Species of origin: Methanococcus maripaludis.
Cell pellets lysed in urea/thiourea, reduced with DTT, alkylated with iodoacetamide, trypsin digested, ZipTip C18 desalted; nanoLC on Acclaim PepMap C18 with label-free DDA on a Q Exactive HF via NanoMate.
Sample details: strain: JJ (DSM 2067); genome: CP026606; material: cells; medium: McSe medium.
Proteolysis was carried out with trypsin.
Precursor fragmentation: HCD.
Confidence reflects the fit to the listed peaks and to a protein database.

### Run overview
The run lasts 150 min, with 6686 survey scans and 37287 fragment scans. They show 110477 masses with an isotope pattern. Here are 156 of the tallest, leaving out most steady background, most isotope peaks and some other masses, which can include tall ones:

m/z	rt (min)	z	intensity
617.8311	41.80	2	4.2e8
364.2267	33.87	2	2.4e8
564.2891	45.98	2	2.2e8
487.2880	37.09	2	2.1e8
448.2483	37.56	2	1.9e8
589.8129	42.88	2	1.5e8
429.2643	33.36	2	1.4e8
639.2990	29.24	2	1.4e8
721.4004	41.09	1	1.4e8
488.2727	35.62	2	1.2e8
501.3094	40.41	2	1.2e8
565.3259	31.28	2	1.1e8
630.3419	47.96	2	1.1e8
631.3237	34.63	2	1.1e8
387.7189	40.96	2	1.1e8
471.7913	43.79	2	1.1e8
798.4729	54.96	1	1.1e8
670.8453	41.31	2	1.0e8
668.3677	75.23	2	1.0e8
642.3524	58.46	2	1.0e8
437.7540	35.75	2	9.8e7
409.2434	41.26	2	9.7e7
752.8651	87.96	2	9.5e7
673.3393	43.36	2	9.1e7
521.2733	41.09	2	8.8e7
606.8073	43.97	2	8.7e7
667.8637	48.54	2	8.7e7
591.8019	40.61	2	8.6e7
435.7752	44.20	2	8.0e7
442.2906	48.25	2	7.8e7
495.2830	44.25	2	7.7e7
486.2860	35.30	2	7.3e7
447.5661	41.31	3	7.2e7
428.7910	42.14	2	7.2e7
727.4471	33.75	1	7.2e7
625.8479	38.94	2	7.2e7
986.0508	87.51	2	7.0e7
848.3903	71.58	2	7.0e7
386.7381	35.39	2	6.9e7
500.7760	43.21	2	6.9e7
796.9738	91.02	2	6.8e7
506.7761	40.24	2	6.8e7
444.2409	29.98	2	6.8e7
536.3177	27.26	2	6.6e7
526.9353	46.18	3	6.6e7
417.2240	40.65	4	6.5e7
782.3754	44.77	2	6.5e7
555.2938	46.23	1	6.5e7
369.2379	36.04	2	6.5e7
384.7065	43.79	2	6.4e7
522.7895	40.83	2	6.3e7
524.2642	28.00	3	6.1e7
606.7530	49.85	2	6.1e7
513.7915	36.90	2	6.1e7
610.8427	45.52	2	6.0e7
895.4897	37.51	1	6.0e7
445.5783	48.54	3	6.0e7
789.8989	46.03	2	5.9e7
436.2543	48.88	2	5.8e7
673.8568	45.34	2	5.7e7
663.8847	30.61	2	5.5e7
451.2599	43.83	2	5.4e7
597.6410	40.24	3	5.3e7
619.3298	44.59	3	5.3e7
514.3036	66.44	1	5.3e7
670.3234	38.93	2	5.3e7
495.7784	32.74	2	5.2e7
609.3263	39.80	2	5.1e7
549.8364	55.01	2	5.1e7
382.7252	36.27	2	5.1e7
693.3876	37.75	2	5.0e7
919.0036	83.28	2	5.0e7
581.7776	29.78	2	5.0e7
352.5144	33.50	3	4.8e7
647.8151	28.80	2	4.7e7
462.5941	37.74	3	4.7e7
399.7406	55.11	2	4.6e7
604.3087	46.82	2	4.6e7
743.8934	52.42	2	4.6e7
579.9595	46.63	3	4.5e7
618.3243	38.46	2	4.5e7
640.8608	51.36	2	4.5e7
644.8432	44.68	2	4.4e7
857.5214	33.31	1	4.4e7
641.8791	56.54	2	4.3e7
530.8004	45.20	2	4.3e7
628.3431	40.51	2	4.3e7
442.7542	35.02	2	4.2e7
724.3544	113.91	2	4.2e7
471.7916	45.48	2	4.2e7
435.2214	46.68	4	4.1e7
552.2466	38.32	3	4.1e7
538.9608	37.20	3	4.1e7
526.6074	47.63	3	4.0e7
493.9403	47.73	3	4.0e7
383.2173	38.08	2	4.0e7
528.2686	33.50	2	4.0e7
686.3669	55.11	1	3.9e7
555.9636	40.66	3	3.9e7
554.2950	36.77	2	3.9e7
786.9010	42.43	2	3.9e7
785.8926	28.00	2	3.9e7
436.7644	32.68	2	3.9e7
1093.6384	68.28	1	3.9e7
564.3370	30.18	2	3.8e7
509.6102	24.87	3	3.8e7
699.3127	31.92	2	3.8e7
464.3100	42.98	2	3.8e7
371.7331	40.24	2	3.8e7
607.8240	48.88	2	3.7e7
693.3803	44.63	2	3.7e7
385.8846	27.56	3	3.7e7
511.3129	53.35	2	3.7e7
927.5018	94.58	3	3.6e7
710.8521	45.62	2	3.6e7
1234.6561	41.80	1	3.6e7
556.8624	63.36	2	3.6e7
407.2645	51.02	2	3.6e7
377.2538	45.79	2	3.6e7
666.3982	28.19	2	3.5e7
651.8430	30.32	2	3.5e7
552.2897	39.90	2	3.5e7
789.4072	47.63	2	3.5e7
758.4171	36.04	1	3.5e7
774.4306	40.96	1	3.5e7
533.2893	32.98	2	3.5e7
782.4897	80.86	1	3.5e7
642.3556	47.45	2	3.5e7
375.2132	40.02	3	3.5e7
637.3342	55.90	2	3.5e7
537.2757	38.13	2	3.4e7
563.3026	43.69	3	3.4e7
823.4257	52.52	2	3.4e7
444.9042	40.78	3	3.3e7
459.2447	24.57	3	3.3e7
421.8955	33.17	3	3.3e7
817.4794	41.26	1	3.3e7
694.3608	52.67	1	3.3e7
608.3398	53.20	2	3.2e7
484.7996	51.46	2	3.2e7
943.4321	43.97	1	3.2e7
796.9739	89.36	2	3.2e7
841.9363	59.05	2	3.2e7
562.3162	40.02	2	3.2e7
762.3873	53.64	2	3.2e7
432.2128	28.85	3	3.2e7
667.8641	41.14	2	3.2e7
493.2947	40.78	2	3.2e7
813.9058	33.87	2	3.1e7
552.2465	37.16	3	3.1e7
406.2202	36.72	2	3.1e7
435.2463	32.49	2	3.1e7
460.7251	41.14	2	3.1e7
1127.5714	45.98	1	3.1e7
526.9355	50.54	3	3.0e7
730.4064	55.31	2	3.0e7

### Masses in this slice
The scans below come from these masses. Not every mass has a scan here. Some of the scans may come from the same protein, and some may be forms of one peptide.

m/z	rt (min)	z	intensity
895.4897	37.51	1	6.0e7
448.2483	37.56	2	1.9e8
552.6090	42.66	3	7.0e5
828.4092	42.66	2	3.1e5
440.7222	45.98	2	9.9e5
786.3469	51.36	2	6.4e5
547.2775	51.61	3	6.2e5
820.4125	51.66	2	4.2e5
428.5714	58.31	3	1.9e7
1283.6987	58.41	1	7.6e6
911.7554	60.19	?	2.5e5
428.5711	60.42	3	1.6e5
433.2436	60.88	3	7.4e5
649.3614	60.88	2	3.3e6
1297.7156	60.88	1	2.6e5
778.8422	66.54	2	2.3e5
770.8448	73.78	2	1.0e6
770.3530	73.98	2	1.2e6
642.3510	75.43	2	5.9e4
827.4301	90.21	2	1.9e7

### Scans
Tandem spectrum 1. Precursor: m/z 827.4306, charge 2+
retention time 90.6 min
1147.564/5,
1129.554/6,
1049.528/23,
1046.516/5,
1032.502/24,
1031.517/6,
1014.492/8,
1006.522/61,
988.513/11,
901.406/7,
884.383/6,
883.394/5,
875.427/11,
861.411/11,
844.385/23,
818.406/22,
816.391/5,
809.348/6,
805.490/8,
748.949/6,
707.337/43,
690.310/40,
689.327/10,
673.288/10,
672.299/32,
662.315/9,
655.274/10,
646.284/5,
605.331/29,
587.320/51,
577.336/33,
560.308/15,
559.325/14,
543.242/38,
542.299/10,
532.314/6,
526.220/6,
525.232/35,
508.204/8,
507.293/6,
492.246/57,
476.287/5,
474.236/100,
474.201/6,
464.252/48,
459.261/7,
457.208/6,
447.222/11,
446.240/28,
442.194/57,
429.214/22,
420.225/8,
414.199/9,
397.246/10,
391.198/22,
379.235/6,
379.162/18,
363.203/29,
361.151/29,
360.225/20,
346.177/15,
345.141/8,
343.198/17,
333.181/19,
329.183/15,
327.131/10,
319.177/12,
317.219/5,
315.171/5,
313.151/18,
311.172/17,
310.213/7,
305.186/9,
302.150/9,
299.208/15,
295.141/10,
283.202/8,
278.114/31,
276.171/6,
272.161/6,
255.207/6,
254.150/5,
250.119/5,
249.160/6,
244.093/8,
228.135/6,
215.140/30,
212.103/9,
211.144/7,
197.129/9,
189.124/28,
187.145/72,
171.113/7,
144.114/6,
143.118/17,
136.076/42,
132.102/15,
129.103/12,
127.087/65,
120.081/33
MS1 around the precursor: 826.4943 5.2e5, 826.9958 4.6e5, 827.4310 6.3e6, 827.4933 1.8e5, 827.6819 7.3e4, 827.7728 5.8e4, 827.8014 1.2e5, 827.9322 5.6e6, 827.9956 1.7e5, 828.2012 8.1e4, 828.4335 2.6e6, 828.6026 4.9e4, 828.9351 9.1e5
Suggested sequence: TLGGYIPTNETFK[Carbamyl]GL
ID confidence: 0.90
Ions assigned:
120.081 imm(F)
132.102 y1
136.076 imm(Y)
171.113 y2-H2O
187.145 a2
189.124 y2
197.129 b2-H2O
215.140 b2
228.135 int LGG
254.150 b3-H2O
272.161 b3
278.114 int GGY
295.141 int PTN-H2O
311.172 b4-H2O
313.151 int PTN
327.131 int TNE-H2O
329.183 b4
343.198 y3-NH3
345.141 int TNE
360.225 y3
391.198 int LGGY
420.225 int TFK[Carbamyl]
442.194 int PTNE
464.252 a5
474.236 b5-H2O
492.246 b5
507.293 y4
543.242 int PTNET
577.336 a6
587.320 b6-H2O
605.331 b6
690.310 int PTNETF
1031.517 y9-H2O
1032.502 y9-NH3
1046.516 b10
1049.528 y9
1129.554 b11-H2O
1147.564 b11

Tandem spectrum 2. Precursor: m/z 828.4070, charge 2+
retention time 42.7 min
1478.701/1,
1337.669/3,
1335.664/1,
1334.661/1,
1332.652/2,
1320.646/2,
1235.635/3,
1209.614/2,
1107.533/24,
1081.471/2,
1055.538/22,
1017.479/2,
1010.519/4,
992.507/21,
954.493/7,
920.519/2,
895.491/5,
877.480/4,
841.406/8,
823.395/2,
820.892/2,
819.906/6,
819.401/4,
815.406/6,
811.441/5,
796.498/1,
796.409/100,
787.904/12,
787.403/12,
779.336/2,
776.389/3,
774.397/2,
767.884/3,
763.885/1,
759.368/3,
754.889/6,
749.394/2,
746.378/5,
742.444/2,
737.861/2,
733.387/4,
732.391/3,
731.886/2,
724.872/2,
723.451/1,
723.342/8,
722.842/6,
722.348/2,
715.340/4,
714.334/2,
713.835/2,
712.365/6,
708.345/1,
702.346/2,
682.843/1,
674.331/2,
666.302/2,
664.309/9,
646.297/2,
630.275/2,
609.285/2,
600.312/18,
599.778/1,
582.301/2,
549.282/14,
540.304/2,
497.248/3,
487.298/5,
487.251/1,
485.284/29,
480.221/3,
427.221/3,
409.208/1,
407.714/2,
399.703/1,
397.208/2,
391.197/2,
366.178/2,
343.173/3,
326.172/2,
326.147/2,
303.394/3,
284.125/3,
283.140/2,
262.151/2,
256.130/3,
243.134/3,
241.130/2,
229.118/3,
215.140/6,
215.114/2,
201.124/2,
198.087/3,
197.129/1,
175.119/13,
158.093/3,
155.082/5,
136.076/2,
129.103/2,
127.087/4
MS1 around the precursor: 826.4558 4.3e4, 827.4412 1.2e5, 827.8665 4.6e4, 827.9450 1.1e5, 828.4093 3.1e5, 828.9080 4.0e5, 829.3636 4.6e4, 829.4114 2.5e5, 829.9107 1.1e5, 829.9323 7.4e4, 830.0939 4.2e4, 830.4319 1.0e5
Suggested sequence: EITTIYRN[Deamidated]DGVAM[Oxidation]R
ID confidence: 0.99
Ions assigned:
136.076 imm(Y)
158.093 y1-NH3
175.119 y1
215.140 a2
243.134 b2
326.172 b3-H2O
427.221 b4-H2O
485.284 y5-CH4SO
540.304 b5-H2O
549.282 y5
600.312 y6-CH4SO
646.297 y6-H2O
664.309 y6
715.340 y7-CH4SO
731.886 y13-CH4SO++
732.391 y13-CH4SO++ iso1
763.885 y13++
779.336 y7
796.409 p-CH4SO++
819.401 p-H2O++
819.906 p-H2O++ iso1
877.480 b7
992.507 b8
1081.471 y9-NH3
1107.533 b9
1334.661 b12
1335.664 b12 iso1

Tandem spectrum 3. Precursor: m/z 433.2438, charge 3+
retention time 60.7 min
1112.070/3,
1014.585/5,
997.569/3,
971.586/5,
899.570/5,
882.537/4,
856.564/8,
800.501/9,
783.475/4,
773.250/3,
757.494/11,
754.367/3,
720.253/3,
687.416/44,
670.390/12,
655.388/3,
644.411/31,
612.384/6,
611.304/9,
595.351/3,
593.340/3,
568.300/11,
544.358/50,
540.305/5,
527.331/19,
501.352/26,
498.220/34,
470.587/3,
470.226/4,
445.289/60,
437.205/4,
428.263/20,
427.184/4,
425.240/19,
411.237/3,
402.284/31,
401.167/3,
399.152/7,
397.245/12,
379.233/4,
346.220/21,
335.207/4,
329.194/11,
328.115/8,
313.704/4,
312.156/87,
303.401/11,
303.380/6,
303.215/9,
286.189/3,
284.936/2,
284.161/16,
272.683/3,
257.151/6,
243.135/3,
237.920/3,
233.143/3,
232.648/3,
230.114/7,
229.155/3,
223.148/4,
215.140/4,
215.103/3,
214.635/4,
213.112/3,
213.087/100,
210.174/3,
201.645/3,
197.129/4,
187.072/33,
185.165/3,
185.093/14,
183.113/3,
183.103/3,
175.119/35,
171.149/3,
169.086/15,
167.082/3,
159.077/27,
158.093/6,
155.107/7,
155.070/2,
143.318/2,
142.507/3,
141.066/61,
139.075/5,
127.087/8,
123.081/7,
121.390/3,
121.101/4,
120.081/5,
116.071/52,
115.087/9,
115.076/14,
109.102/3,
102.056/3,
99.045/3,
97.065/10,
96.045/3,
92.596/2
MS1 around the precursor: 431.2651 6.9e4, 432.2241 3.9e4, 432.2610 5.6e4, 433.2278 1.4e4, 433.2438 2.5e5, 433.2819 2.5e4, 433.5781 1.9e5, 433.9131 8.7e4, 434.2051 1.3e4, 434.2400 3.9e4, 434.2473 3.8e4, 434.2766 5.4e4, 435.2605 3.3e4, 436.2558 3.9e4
Suggested sequence: ADPDVIE[Carbamidomethyl]VVKR
ID confidence: 0.90
Ions assigned:
158.093 y1-NH3
159.077 a2
175.119 y1
187.072 b2
201.645 y3++
286.189 y2-NH3
303.215 y2
312.156 int PDV
328.115 int DPD
335.207 y5-H2O++
399.152 b4
402.284 y3
425.240 int PDVI
427.184 int DPDV
470.226 a5
498.220 b5
501.352 y4
611.304 b6
670.390 y5-NH3
687.416 y5
783.475 y6-NH3
800.501 y6
882.537 y7-NH3
899.570 y7
997.569 y8-NH3

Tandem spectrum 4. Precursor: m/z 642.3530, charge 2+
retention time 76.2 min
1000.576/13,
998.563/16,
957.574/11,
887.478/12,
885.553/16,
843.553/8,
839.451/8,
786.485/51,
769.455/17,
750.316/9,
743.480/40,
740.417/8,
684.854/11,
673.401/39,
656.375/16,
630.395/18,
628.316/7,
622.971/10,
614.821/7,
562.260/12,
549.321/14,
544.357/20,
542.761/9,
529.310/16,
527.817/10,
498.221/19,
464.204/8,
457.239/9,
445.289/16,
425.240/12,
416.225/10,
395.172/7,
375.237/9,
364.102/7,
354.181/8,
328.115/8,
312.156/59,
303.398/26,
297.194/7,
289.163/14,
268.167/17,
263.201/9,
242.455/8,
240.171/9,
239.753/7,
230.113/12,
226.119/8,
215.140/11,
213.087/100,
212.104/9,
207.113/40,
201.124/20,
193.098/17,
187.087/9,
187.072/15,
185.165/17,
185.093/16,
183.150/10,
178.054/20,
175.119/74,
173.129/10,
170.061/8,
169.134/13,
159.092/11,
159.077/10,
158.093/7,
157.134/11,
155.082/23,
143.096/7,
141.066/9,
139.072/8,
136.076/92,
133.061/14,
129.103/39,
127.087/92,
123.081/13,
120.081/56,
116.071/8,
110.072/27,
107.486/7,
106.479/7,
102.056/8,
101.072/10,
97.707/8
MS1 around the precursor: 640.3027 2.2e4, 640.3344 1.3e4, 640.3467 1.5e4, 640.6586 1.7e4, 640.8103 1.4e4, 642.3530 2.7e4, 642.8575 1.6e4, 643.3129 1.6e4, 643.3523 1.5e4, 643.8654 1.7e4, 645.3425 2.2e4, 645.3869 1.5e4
Compared with scan 3, the neutral mass is about 14.02 Da lighter. Shared peaks include scan 3's b2, b5 and y1. Moved by the same mass: that scan's y5 to 673.401, y6 to 786.485, y7 to 885.553.
Suggested sequence: ADPDVIEVVK[Carbamyl]R
ID confidence: 0.90
Ions assigned:
102.056 imm(E)
158.093 y1-NH3
159.077 a2
175.119 y1
187.072 b2
312.156 int PDV
328.115 int DPD
425.240 int PDVI
445.289 y3
498.221 b5
544.357 y4
549.321 y9++
656.375 y5-NH3
673.401 y5
769.455 y6-NH3
786.485 y6
885.553 y7
1000.576 y8

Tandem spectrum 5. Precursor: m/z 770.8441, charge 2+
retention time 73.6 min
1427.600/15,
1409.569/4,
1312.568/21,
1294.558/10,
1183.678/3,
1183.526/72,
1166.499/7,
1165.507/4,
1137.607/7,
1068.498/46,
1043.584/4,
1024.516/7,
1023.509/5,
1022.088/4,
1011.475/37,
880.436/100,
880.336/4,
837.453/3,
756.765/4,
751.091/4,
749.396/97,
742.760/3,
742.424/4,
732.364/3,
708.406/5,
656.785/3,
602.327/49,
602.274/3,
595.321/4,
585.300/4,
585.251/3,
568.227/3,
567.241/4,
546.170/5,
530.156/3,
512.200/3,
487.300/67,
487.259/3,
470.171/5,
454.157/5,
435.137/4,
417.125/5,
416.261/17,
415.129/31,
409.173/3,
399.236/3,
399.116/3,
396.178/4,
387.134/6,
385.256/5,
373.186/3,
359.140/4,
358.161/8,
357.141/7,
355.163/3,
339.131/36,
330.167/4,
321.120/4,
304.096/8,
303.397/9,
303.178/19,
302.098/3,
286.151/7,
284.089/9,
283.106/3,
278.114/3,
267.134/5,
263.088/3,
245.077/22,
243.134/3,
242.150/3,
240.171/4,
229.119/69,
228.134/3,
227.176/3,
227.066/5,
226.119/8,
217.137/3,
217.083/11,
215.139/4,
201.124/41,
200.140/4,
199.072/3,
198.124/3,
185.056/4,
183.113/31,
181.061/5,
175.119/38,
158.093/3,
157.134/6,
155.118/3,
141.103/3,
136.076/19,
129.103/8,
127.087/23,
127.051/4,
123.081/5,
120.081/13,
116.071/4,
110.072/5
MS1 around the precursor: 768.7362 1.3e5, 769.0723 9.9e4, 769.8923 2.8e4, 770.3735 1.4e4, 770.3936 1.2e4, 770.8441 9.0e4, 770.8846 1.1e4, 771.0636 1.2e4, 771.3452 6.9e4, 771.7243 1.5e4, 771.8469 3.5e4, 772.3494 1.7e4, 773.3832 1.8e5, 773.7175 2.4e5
Suggested sequence: LDEN[Deamidated]GMMFDALQR
ID confidence: 0.99
Ions assigned:
120.081 imm(F)
158.093 y1-NH3
175.119 y1
201.124 a2
217.083 int DE-CO
227.066 int DE-H2O
229.119 b2
242.150 int LQ
245.077 int DE
263.088 int MM
284.089 int EN[Deamidated]G-H2O
286.151 y2-NH3
302.098 int EN[Deamidated]G
303.178 y2
304.096 int N[Deamidated]GM
330.167 a3
358.161 b3
399.236 y3-NH3
416.261 y3
417.125 int DEN[Deamidated]G
435.137 int N[Deamidated]GMM
487.300 y4
512.200 b5-H2O
585.300 y5-NH3
602.327 y5
656.785 y11++
732.364 y6-NH3
749.396 y6
880.436 y7
1011.475 y8
1068.498 y9
1165.507 y10-H2O
1166.499 y10-NH3
1183.526 y10
1294.558 y11-H2O
1312.568 y11
1427.600 y12

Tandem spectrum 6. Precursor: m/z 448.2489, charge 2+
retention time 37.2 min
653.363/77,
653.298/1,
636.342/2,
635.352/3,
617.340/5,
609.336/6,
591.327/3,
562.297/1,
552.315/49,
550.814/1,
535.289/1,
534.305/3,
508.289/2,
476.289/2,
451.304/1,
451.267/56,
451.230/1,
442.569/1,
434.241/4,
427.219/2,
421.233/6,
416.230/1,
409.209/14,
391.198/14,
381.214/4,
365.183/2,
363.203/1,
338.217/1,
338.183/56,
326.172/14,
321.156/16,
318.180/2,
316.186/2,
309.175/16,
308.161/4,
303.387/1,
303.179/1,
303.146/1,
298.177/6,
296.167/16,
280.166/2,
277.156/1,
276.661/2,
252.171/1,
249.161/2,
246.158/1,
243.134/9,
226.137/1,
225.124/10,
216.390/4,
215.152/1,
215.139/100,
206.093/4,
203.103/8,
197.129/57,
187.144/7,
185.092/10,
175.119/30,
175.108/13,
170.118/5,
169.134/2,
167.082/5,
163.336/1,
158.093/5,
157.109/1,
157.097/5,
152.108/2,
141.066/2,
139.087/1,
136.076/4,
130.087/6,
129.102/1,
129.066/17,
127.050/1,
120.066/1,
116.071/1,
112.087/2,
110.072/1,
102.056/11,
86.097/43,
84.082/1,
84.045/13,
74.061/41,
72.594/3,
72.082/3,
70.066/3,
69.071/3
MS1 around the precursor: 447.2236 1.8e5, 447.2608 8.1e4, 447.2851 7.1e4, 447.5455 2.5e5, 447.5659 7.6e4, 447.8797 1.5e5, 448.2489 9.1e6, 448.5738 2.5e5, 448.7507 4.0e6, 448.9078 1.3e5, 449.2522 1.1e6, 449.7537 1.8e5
Suggested sequence: EITTIYR
ID confidence: 0.99
Ions assigned:
74.061 imm(T)
84.045 imm(E-H2O)
86.097 imm(L/I)
102.056 a1
112.087 imm(R-NH3)
136.076 imm(Y)
157.109 y1-H2O
158.093 y1-NH3
175.108 int TT-CO
175.119 y1
185.092 int TT-H2O
203.103 int TT
215.139 a2
225.124 b2-H2O
243.134 b2
249.161 int IY-CO
276.661 y4++
277.156 int IY
316.186 a3
318.180 y5-H2O++
321.156 y2-NH3
326.172 b3-H2O
338.183 y2
427.219 b4-H2O
434.241 y3-NH3
451.267 y3
534.305 y4-H2O
535.289 y4-NH3
552.315 y4
635.352 y5-H2O
636.342 y5-NH3
653.363 y5

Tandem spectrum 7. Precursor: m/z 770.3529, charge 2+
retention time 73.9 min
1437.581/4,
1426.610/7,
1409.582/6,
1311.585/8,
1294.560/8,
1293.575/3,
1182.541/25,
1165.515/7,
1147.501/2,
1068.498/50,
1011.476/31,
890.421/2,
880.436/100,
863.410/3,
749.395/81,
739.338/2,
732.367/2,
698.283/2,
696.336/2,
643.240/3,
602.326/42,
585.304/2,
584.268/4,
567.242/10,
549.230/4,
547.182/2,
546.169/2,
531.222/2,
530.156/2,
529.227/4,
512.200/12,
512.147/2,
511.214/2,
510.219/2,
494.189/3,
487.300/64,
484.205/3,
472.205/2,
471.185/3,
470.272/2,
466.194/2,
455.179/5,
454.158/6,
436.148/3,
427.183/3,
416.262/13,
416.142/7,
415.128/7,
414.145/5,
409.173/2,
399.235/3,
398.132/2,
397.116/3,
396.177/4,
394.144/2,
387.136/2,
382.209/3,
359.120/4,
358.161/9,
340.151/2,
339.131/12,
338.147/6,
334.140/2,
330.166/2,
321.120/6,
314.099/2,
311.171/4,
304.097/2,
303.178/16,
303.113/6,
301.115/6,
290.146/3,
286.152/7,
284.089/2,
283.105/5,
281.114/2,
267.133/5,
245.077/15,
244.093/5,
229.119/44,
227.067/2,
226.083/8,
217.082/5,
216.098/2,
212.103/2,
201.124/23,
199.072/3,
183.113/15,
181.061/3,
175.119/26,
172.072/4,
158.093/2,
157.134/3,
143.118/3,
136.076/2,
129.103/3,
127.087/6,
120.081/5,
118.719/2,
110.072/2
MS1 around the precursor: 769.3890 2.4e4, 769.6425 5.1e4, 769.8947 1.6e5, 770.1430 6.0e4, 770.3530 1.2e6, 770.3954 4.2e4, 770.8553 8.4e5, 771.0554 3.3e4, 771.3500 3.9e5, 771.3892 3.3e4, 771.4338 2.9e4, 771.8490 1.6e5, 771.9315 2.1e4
Relative to scan 5, the neutral mass is about 0.98 Da lighter. Recurring here: scan 5's y2, y3, y4, y5, y6, y7, y8 and y9. Shifted by that mass: that scan's y10 to 1182.541, y11 to 1311.585, y12 to 1426.610.
Suggested sequence: LDENGMMFDALQR
ID confidence: 0.99
Ions assigned:
120.081 imm(F)
158.093 y1-NH3
172.072 int NG
175.119 y1
201.124 a2
216.098 int EN-CO
217.082 int DE-CO
226.083 int EN-H2O
227.067 int DE-H2O
229.119 b2
244.093 int EN
245.077 int DE
283.105 int ENG-H2O
286.152 y2-NH3
301.115 int ENG
303.113 int NGM
303.178 y2
330.166 a3
334.140 int FDA
340.151 b3-H2O
358.161 b3
359.120 int DEN
394.144 int MFD
399.235 y3-NH3
416.142 int DENG
416.262 y3
455.179 b4-NH3
470.272 y4-NH3
472.205 b4
487.300 y4
511.214 b5-H2O
512.200 b5-NH3
529.227 b5
585.304 y5-NH3
602.326 y5
643.240 b6-NH3
732.367 y6-NH3
749.395 y6
863.410 y7-NH3
880.436 y7
1011.476 y8
1068.498 y9
1165.515 y10-NH3
1182.541 y10
1293.575 y11-H2O
1294.560 y11-NH3
1311.585 y11
1409.582 y12-NH3
1426.610 y12

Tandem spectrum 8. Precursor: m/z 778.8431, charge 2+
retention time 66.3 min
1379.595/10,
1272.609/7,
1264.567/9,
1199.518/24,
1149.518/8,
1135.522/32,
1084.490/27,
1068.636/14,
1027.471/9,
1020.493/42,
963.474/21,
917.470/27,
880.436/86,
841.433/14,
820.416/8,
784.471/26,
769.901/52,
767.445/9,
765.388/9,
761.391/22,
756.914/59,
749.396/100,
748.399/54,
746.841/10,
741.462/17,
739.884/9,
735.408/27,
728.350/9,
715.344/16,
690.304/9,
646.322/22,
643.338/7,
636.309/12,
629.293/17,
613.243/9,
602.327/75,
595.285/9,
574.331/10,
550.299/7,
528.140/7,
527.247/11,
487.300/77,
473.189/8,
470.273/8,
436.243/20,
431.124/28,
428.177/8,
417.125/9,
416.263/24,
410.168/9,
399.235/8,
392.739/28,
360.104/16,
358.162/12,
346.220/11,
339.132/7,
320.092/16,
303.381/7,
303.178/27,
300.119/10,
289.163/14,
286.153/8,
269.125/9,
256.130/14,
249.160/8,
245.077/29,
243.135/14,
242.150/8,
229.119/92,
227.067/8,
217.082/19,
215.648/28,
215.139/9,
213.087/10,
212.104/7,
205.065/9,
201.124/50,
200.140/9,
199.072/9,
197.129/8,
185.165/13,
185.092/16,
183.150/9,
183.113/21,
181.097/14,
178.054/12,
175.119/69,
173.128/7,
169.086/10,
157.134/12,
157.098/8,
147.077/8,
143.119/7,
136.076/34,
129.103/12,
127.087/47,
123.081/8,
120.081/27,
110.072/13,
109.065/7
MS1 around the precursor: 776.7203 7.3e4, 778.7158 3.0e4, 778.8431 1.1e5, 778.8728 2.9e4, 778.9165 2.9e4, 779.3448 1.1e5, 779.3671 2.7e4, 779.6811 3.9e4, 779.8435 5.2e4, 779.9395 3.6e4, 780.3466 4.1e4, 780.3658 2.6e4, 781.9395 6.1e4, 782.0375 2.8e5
Compared with scan 5, the neutral mass is about 16.00 Da heavier. The peaks in common include that scan's b3, y1, y2, y3, y4, y5, y6 and y7. Moved by the same mass: that scan's y8 to 1027.471, y9 to 1084.490, y10 to 1199.518.
Suggested sequence: LDEN[Deamidated]GM[Oxidation]MFDALQR
ID confidence: 0.98
Ions assigned:
120.081 imm(F)
175.119 y1
201.124 a2
229.119 b2
286.153 y2-NH3
303.178 y2
320.092 int N[Deamidated]GM[Oxidation]
358.162 b3
360.104 int DEN[Deamidated]
399.235 y3-NH3
416.263 y3
417.125 int DEN[Deamidated]G
470.273 y4-NH3
473.189 b4
487.300 y4
602.327 y5
746.841 p-CH4SO++
749.396 y6
880.436 y7
963.474 y8-CH4SO
1020.493 y9-CH4SO
1027.471 y8
1084.490 y9
1135.522 y10-CH4SO
1199.518 y10
1264.567 y11-CH4SO
1379.595 y12-CH4SO

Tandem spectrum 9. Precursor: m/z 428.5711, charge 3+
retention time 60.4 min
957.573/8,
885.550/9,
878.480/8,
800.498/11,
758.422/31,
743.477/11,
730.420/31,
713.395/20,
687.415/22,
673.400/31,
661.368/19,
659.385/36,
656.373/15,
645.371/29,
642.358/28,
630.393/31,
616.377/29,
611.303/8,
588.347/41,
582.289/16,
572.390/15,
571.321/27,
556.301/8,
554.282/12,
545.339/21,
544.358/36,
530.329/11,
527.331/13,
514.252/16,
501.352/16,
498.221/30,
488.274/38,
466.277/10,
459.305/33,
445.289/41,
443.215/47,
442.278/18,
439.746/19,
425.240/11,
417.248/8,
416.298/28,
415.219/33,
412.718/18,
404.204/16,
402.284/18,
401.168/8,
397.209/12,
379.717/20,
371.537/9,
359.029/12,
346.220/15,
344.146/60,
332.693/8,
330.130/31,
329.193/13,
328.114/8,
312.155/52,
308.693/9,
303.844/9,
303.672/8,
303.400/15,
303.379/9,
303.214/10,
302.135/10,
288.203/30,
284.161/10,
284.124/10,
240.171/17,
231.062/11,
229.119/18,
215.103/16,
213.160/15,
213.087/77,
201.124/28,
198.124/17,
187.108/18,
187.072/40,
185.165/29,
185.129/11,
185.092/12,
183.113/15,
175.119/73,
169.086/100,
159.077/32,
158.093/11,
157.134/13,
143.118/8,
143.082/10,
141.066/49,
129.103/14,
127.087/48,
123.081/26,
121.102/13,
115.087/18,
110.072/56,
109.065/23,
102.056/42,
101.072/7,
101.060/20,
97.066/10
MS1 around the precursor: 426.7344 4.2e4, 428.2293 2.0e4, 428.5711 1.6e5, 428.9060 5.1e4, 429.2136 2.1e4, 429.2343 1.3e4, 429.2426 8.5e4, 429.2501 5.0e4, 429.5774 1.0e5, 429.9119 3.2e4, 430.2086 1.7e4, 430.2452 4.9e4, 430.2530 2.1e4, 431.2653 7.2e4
Same neutral mass as scan 4, at another charge, but 16 min earlier. Shared peaks include that scan's b2, b5, y1, y3, y4, y5 and y7.
Suggested sequence: ADPDVIEVVK[Carbamyl]R
ID confidence: 0.90
Ions assigned:
102.056 imm(E)
158.093 y1-NH3
159.077 a2
175.119 y1
187.072 b2
284.124 b3
329.193 y2-NH3
346.220 y2
445.289 y3
498.221 b5
527.331 y4-NH3
544.358 y4
611.303 b6
656.373 y5-NH3
673.400 y5
885.550 y7

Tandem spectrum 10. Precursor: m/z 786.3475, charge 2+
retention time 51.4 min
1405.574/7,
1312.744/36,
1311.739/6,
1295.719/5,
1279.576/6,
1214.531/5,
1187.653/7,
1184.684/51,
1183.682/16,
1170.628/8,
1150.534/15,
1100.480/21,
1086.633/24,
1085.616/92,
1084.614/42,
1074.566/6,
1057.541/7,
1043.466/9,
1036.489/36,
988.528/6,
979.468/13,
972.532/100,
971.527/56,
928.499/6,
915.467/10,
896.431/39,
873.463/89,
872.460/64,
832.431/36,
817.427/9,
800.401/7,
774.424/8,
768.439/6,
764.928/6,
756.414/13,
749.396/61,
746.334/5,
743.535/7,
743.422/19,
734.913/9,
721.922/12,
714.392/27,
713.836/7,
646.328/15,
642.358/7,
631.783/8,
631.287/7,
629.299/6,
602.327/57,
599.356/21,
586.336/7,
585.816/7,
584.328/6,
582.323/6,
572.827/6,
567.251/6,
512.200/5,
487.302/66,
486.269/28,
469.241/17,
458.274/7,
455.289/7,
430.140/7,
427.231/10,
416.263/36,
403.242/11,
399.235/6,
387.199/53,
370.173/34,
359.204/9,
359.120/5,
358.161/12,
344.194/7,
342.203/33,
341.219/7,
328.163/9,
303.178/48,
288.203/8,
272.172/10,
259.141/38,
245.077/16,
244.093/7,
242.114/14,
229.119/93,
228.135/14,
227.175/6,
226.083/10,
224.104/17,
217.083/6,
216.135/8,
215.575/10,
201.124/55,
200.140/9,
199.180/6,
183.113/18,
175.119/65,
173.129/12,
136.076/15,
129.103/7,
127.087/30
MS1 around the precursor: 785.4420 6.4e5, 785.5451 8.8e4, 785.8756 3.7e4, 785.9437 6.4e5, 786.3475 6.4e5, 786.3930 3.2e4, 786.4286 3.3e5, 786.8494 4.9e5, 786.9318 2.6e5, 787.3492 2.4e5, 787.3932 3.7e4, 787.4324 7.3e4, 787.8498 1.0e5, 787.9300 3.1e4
Against scan 8, the neutral mass is about 15.01 Da heavier. Recurring here: that scan's b2, b3, y1, y2, y3, y4, y5 and y6. Shifted by that mass: that scan's y10 to 1214.531.
Suggested sequence: LDENGM[Oxidation]M[Oxidation]FDALQR
ID confidence: 0.99
Ions assigned:
175.119 y1
201.124 a2
229.119 b2
303.178 y2
358.161 b3
359.120 int DEN
399.235 y3-NH3
416.263 y3
487.302 y4
512.200 b5-NH3
602.327 y5
749.396 y6
832.431 y7-CH4SO
896.431 y7
979.468 y8-CH4SO
1036.489 y9-CH4SO
1043.466 y8
1100.480 y9
1150.534 y10-CH4SO
1214.531 y10
1279.576 y11-CH4SO

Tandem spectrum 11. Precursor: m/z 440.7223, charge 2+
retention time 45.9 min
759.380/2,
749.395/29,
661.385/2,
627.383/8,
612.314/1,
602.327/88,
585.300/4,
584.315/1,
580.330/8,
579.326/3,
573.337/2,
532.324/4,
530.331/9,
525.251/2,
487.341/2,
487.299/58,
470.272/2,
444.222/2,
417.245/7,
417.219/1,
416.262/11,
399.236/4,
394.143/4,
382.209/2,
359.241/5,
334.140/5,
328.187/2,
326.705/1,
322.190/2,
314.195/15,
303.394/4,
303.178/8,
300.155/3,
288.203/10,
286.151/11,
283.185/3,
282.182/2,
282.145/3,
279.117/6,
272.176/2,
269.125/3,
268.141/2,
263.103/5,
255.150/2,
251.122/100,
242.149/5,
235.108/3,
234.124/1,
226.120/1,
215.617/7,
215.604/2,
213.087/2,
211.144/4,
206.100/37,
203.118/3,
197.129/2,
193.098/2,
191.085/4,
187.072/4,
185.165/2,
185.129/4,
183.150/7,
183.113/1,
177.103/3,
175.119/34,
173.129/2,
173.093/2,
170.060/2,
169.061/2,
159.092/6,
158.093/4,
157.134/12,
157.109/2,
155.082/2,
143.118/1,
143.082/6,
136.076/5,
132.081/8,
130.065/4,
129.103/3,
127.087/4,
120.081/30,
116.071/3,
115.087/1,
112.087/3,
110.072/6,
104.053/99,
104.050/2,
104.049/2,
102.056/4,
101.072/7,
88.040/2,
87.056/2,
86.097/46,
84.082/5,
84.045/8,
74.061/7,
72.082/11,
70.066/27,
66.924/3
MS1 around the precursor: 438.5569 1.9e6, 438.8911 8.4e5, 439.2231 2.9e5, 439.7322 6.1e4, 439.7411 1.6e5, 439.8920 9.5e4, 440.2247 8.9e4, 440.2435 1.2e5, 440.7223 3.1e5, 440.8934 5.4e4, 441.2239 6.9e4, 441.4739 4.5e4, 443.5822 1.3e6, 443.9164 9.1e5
Compared with scan 7, the neutral mass is about 659.26 Da lighter. Shared peaks include that scan's y1, y2, y3, y4, y5 and y6.
Suggested sequence: MFDALQR
ID confidence: 0.99
Ions assigned:
84.045 imm(Q-NH3)
86.097 imm(L/I)
88.040 imm(D)
101.072 imm(Q)
104.053 imm(M)
112.087 imm(R-NH3)
120.081 imm(F)
157.109 y1-H2O
157.134 int AL-CO
158.093 y1-NH3
175.119 y1
185.129 int AL
187.072 int DA
235.108 int FD-CO
242.149 int LQ
251.122 a2
263.103 int FD
279.117 b2
286.151 y2-NH3
300.155 int DAL
303.178 y2
334.140 int FDA
394.143 b3
399.236 y3-NH3
416.262 y3
470.272 y4-NH3
487.299 y4
584.315 y5-H2O
585.300 y5-NH3
602.327 y5
749.395 y6

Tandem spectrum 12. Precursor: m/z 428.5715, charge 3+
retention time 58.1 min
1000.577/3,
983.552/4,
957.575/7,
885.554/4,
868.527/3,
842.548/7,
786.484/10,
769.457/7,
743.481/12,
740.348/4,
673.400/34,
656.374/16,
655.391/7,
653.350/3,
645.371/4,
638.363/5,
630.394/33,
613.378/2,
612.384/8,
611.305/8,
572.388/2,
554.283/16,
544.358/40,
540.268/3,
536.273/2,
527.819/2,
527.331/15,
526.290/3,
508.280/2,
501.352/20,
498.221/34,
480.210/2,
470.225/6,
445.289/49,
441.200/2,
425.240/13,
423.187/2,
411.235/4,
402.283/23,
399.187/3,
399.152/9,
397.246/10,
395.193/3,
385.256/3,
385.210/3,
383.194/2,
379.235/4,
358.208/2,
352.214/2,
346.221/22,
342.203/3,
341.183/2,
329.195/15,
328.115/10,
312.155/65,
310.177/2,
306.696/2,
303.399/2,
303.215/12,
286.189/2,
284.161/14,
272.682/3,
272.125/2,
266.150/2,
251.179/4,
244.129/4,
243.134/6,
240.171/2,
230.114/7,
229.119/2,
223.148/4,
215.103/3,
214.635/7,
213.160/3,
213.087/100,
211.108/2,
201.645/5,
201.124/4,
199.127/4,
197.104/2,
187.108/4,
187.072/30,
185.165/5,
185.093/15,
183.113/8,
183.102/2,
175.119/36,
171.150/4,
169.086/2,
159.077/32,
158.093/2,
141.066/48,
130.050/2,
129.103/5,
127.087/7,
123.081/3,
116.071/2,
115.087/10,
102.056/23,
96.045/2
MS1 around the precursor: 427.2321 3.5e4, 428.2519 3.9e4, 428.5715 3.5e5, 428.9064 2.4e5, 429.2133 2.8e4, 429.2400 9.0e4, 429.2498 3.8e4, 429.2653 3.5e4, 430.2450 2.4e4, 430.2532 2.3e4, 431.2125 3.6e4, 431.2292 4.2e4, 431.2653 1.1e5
The same precursor as scan 9, but 2 min earlier. Recurring here: that scan's b5, b6, y1, y2, y3, y4, y5 and y7.
Suggested sequence: ADPDVIEVVK[Carbamyl]R
ID confidence: 0.90
Ions assigned:
102.056 imm(E)
158.093 y1-NH3
159.077 a2
175.119 y1
187.072 b2
214.635 y3-NH3++
223.148 y3++
272.682 y4++
312.155 int PDV
328.115 int DPD
329.195 y2-NH3
342.203 int VIE
346.221 y2
399.152 b4
425.240 int PDVI
445.289 y3
470.225 a5
480.210 b5-H2O
498.221 b5
527.331 y4-NH3
544.358 y4
554.283 int PDVIE
611.305 b6
653.350 int PDVIEV
655.391 y5-H2O
656.374 y5-NH3
673.400 y5
740.348 b7
769.457 y6-NH3
786.484 y6
868.527 y7-NH3
885.554 y7
983.552 y8-NH3
1000.577 y8

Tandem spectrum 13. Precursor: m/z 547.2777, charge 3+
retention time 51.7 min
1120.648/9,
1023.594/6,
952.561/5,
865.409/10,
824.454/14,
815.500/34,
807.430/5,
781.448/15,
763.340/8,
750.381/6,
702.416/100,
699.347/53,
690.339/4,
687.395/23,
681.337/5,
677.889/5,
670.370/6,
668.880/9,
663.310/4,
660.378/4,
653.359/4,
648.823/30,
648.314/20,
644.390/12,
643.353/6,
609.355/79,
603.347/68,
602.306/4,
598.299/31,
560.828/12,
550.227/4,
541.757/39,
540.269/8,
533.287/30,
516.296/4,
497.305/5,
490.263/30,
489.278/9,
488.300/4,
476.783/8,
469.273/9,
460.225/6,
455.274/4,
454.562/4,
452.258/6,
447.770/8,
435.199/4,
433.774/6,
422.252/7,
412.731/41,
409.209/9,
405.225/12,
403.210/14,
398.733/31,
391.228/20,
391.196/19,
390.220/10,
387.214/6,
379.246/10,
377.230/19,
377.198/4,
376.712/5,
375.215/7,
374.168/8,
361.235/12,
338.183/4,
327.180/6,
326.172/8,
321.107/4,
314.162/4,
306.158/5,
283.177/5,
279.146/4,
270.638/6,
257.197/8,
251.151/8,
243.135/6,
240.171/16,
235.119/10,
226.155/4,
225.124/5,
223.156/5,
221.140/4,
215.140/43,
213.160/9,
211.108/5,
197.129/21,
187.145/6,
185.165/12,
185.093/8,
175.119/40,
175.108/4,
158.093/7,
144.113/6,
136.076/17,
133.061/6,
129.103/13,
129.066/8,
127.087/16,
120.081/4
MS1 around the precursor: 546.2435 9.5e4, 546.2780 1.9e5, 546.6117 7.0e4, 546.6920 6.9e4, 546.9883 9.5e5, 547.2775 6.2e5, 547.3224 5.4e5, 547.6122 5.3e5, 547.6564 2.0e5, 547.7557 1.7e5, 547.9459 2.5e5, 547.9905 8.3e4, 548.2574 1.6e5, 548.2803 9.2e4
Compared with scan 2, this peptide measures about 15.99 Da lighter. The peaks in common include that scan's b2 and y1. Moved by the same mass: that scan's y5 to 533.287, y6 to 648.314, y7 to 763.340.
Suggested sequence: EITTIYRN[Deamidated]DGVAMR
ID confidence: 0.99
Ions assigned:
136.076 imm(Y)
158.093 y1-NH3
175.119 y1
215.140 a2
225.124 b2-H2O
243.135 b2
306.158 y2
326.172 b3-H2O
377.198 y3
435.199 int YRN[Deamidated]
460.225 y8++
533.287 y5
541.757 y9++
550.227 int YRN[Deamidated]D
598.299 y10++
648.314 y6
648.823 y11++
690.339 y12-H2O++
699.347 y12++
763.340 y7

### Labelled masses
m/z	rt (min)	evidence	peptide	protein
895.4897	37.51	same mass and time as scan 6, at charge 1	EITTIYR	mcrG
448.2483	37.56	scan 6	EITTIYR	mcrG
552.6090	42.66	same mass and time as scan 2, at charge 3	EITTIYRN[Deamidated]DGVAM[Oxidation]R	mcrG
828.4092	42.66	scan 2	EITTIYRN[Deamidated]DGVAM[Oxidation]R	mcrG
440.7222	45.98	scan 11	MFDALQR	mcrG
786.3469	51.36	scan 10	LDENGM[Oxidation]M[Oxidation]FDALQR	mcrG
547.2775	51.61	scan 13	EITTIYRN[Deamidated]DGVAMR	mcrG
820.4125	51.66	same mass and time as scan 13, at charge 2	EITTIYRN[Deamidated]DGVAMR	mcrG
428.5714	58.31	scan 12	ADPDVIEVVK[Carbamyl]R	mcrG
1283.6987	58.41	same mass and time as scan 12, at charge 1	ADPDVIEVVK[Carbamyl]R	mcrG
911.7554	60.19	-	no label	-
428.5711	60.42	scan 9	ADPDVIEVVK[Carbamyl]R	mcrG
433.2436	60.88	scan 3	ADPDVIE[Carbamidomethyl]VVKR	mcrG
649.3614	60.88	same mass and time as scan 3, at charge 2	ADPDVIE[Carbamidomethyl]VVKR	mcrG
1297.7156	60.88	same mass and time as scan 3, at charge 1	ADPDVIE[Carbamidomethyl]VVKR	mcrG
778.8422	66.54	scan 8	LDEN[Deamidated]GM[Oxidation]MFDALQR	mcrG
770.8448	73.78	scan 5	LDEN[Deamidated]GMMFDALQR	mcrG
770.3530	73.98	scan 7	LDENGMMFDALQR	mcrG
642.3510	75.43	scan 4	ADPDVIEVVK[Carbamyl]R	mcrG
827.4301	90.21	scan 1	TLGGYIPTNETFK[Carbamyl]GL	mcrG

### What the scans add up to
- Scans 1, 2, 3, 4, 5, 6, 7, 8, 9, 10, 11, 12 and 13: 6 peptides of Methyl-coenzyme M reductase subunit gamma (mcrG, A0A2L1CBG2). These scans cover residues 166-178, 216-240 and 246-260 of its 260 residues.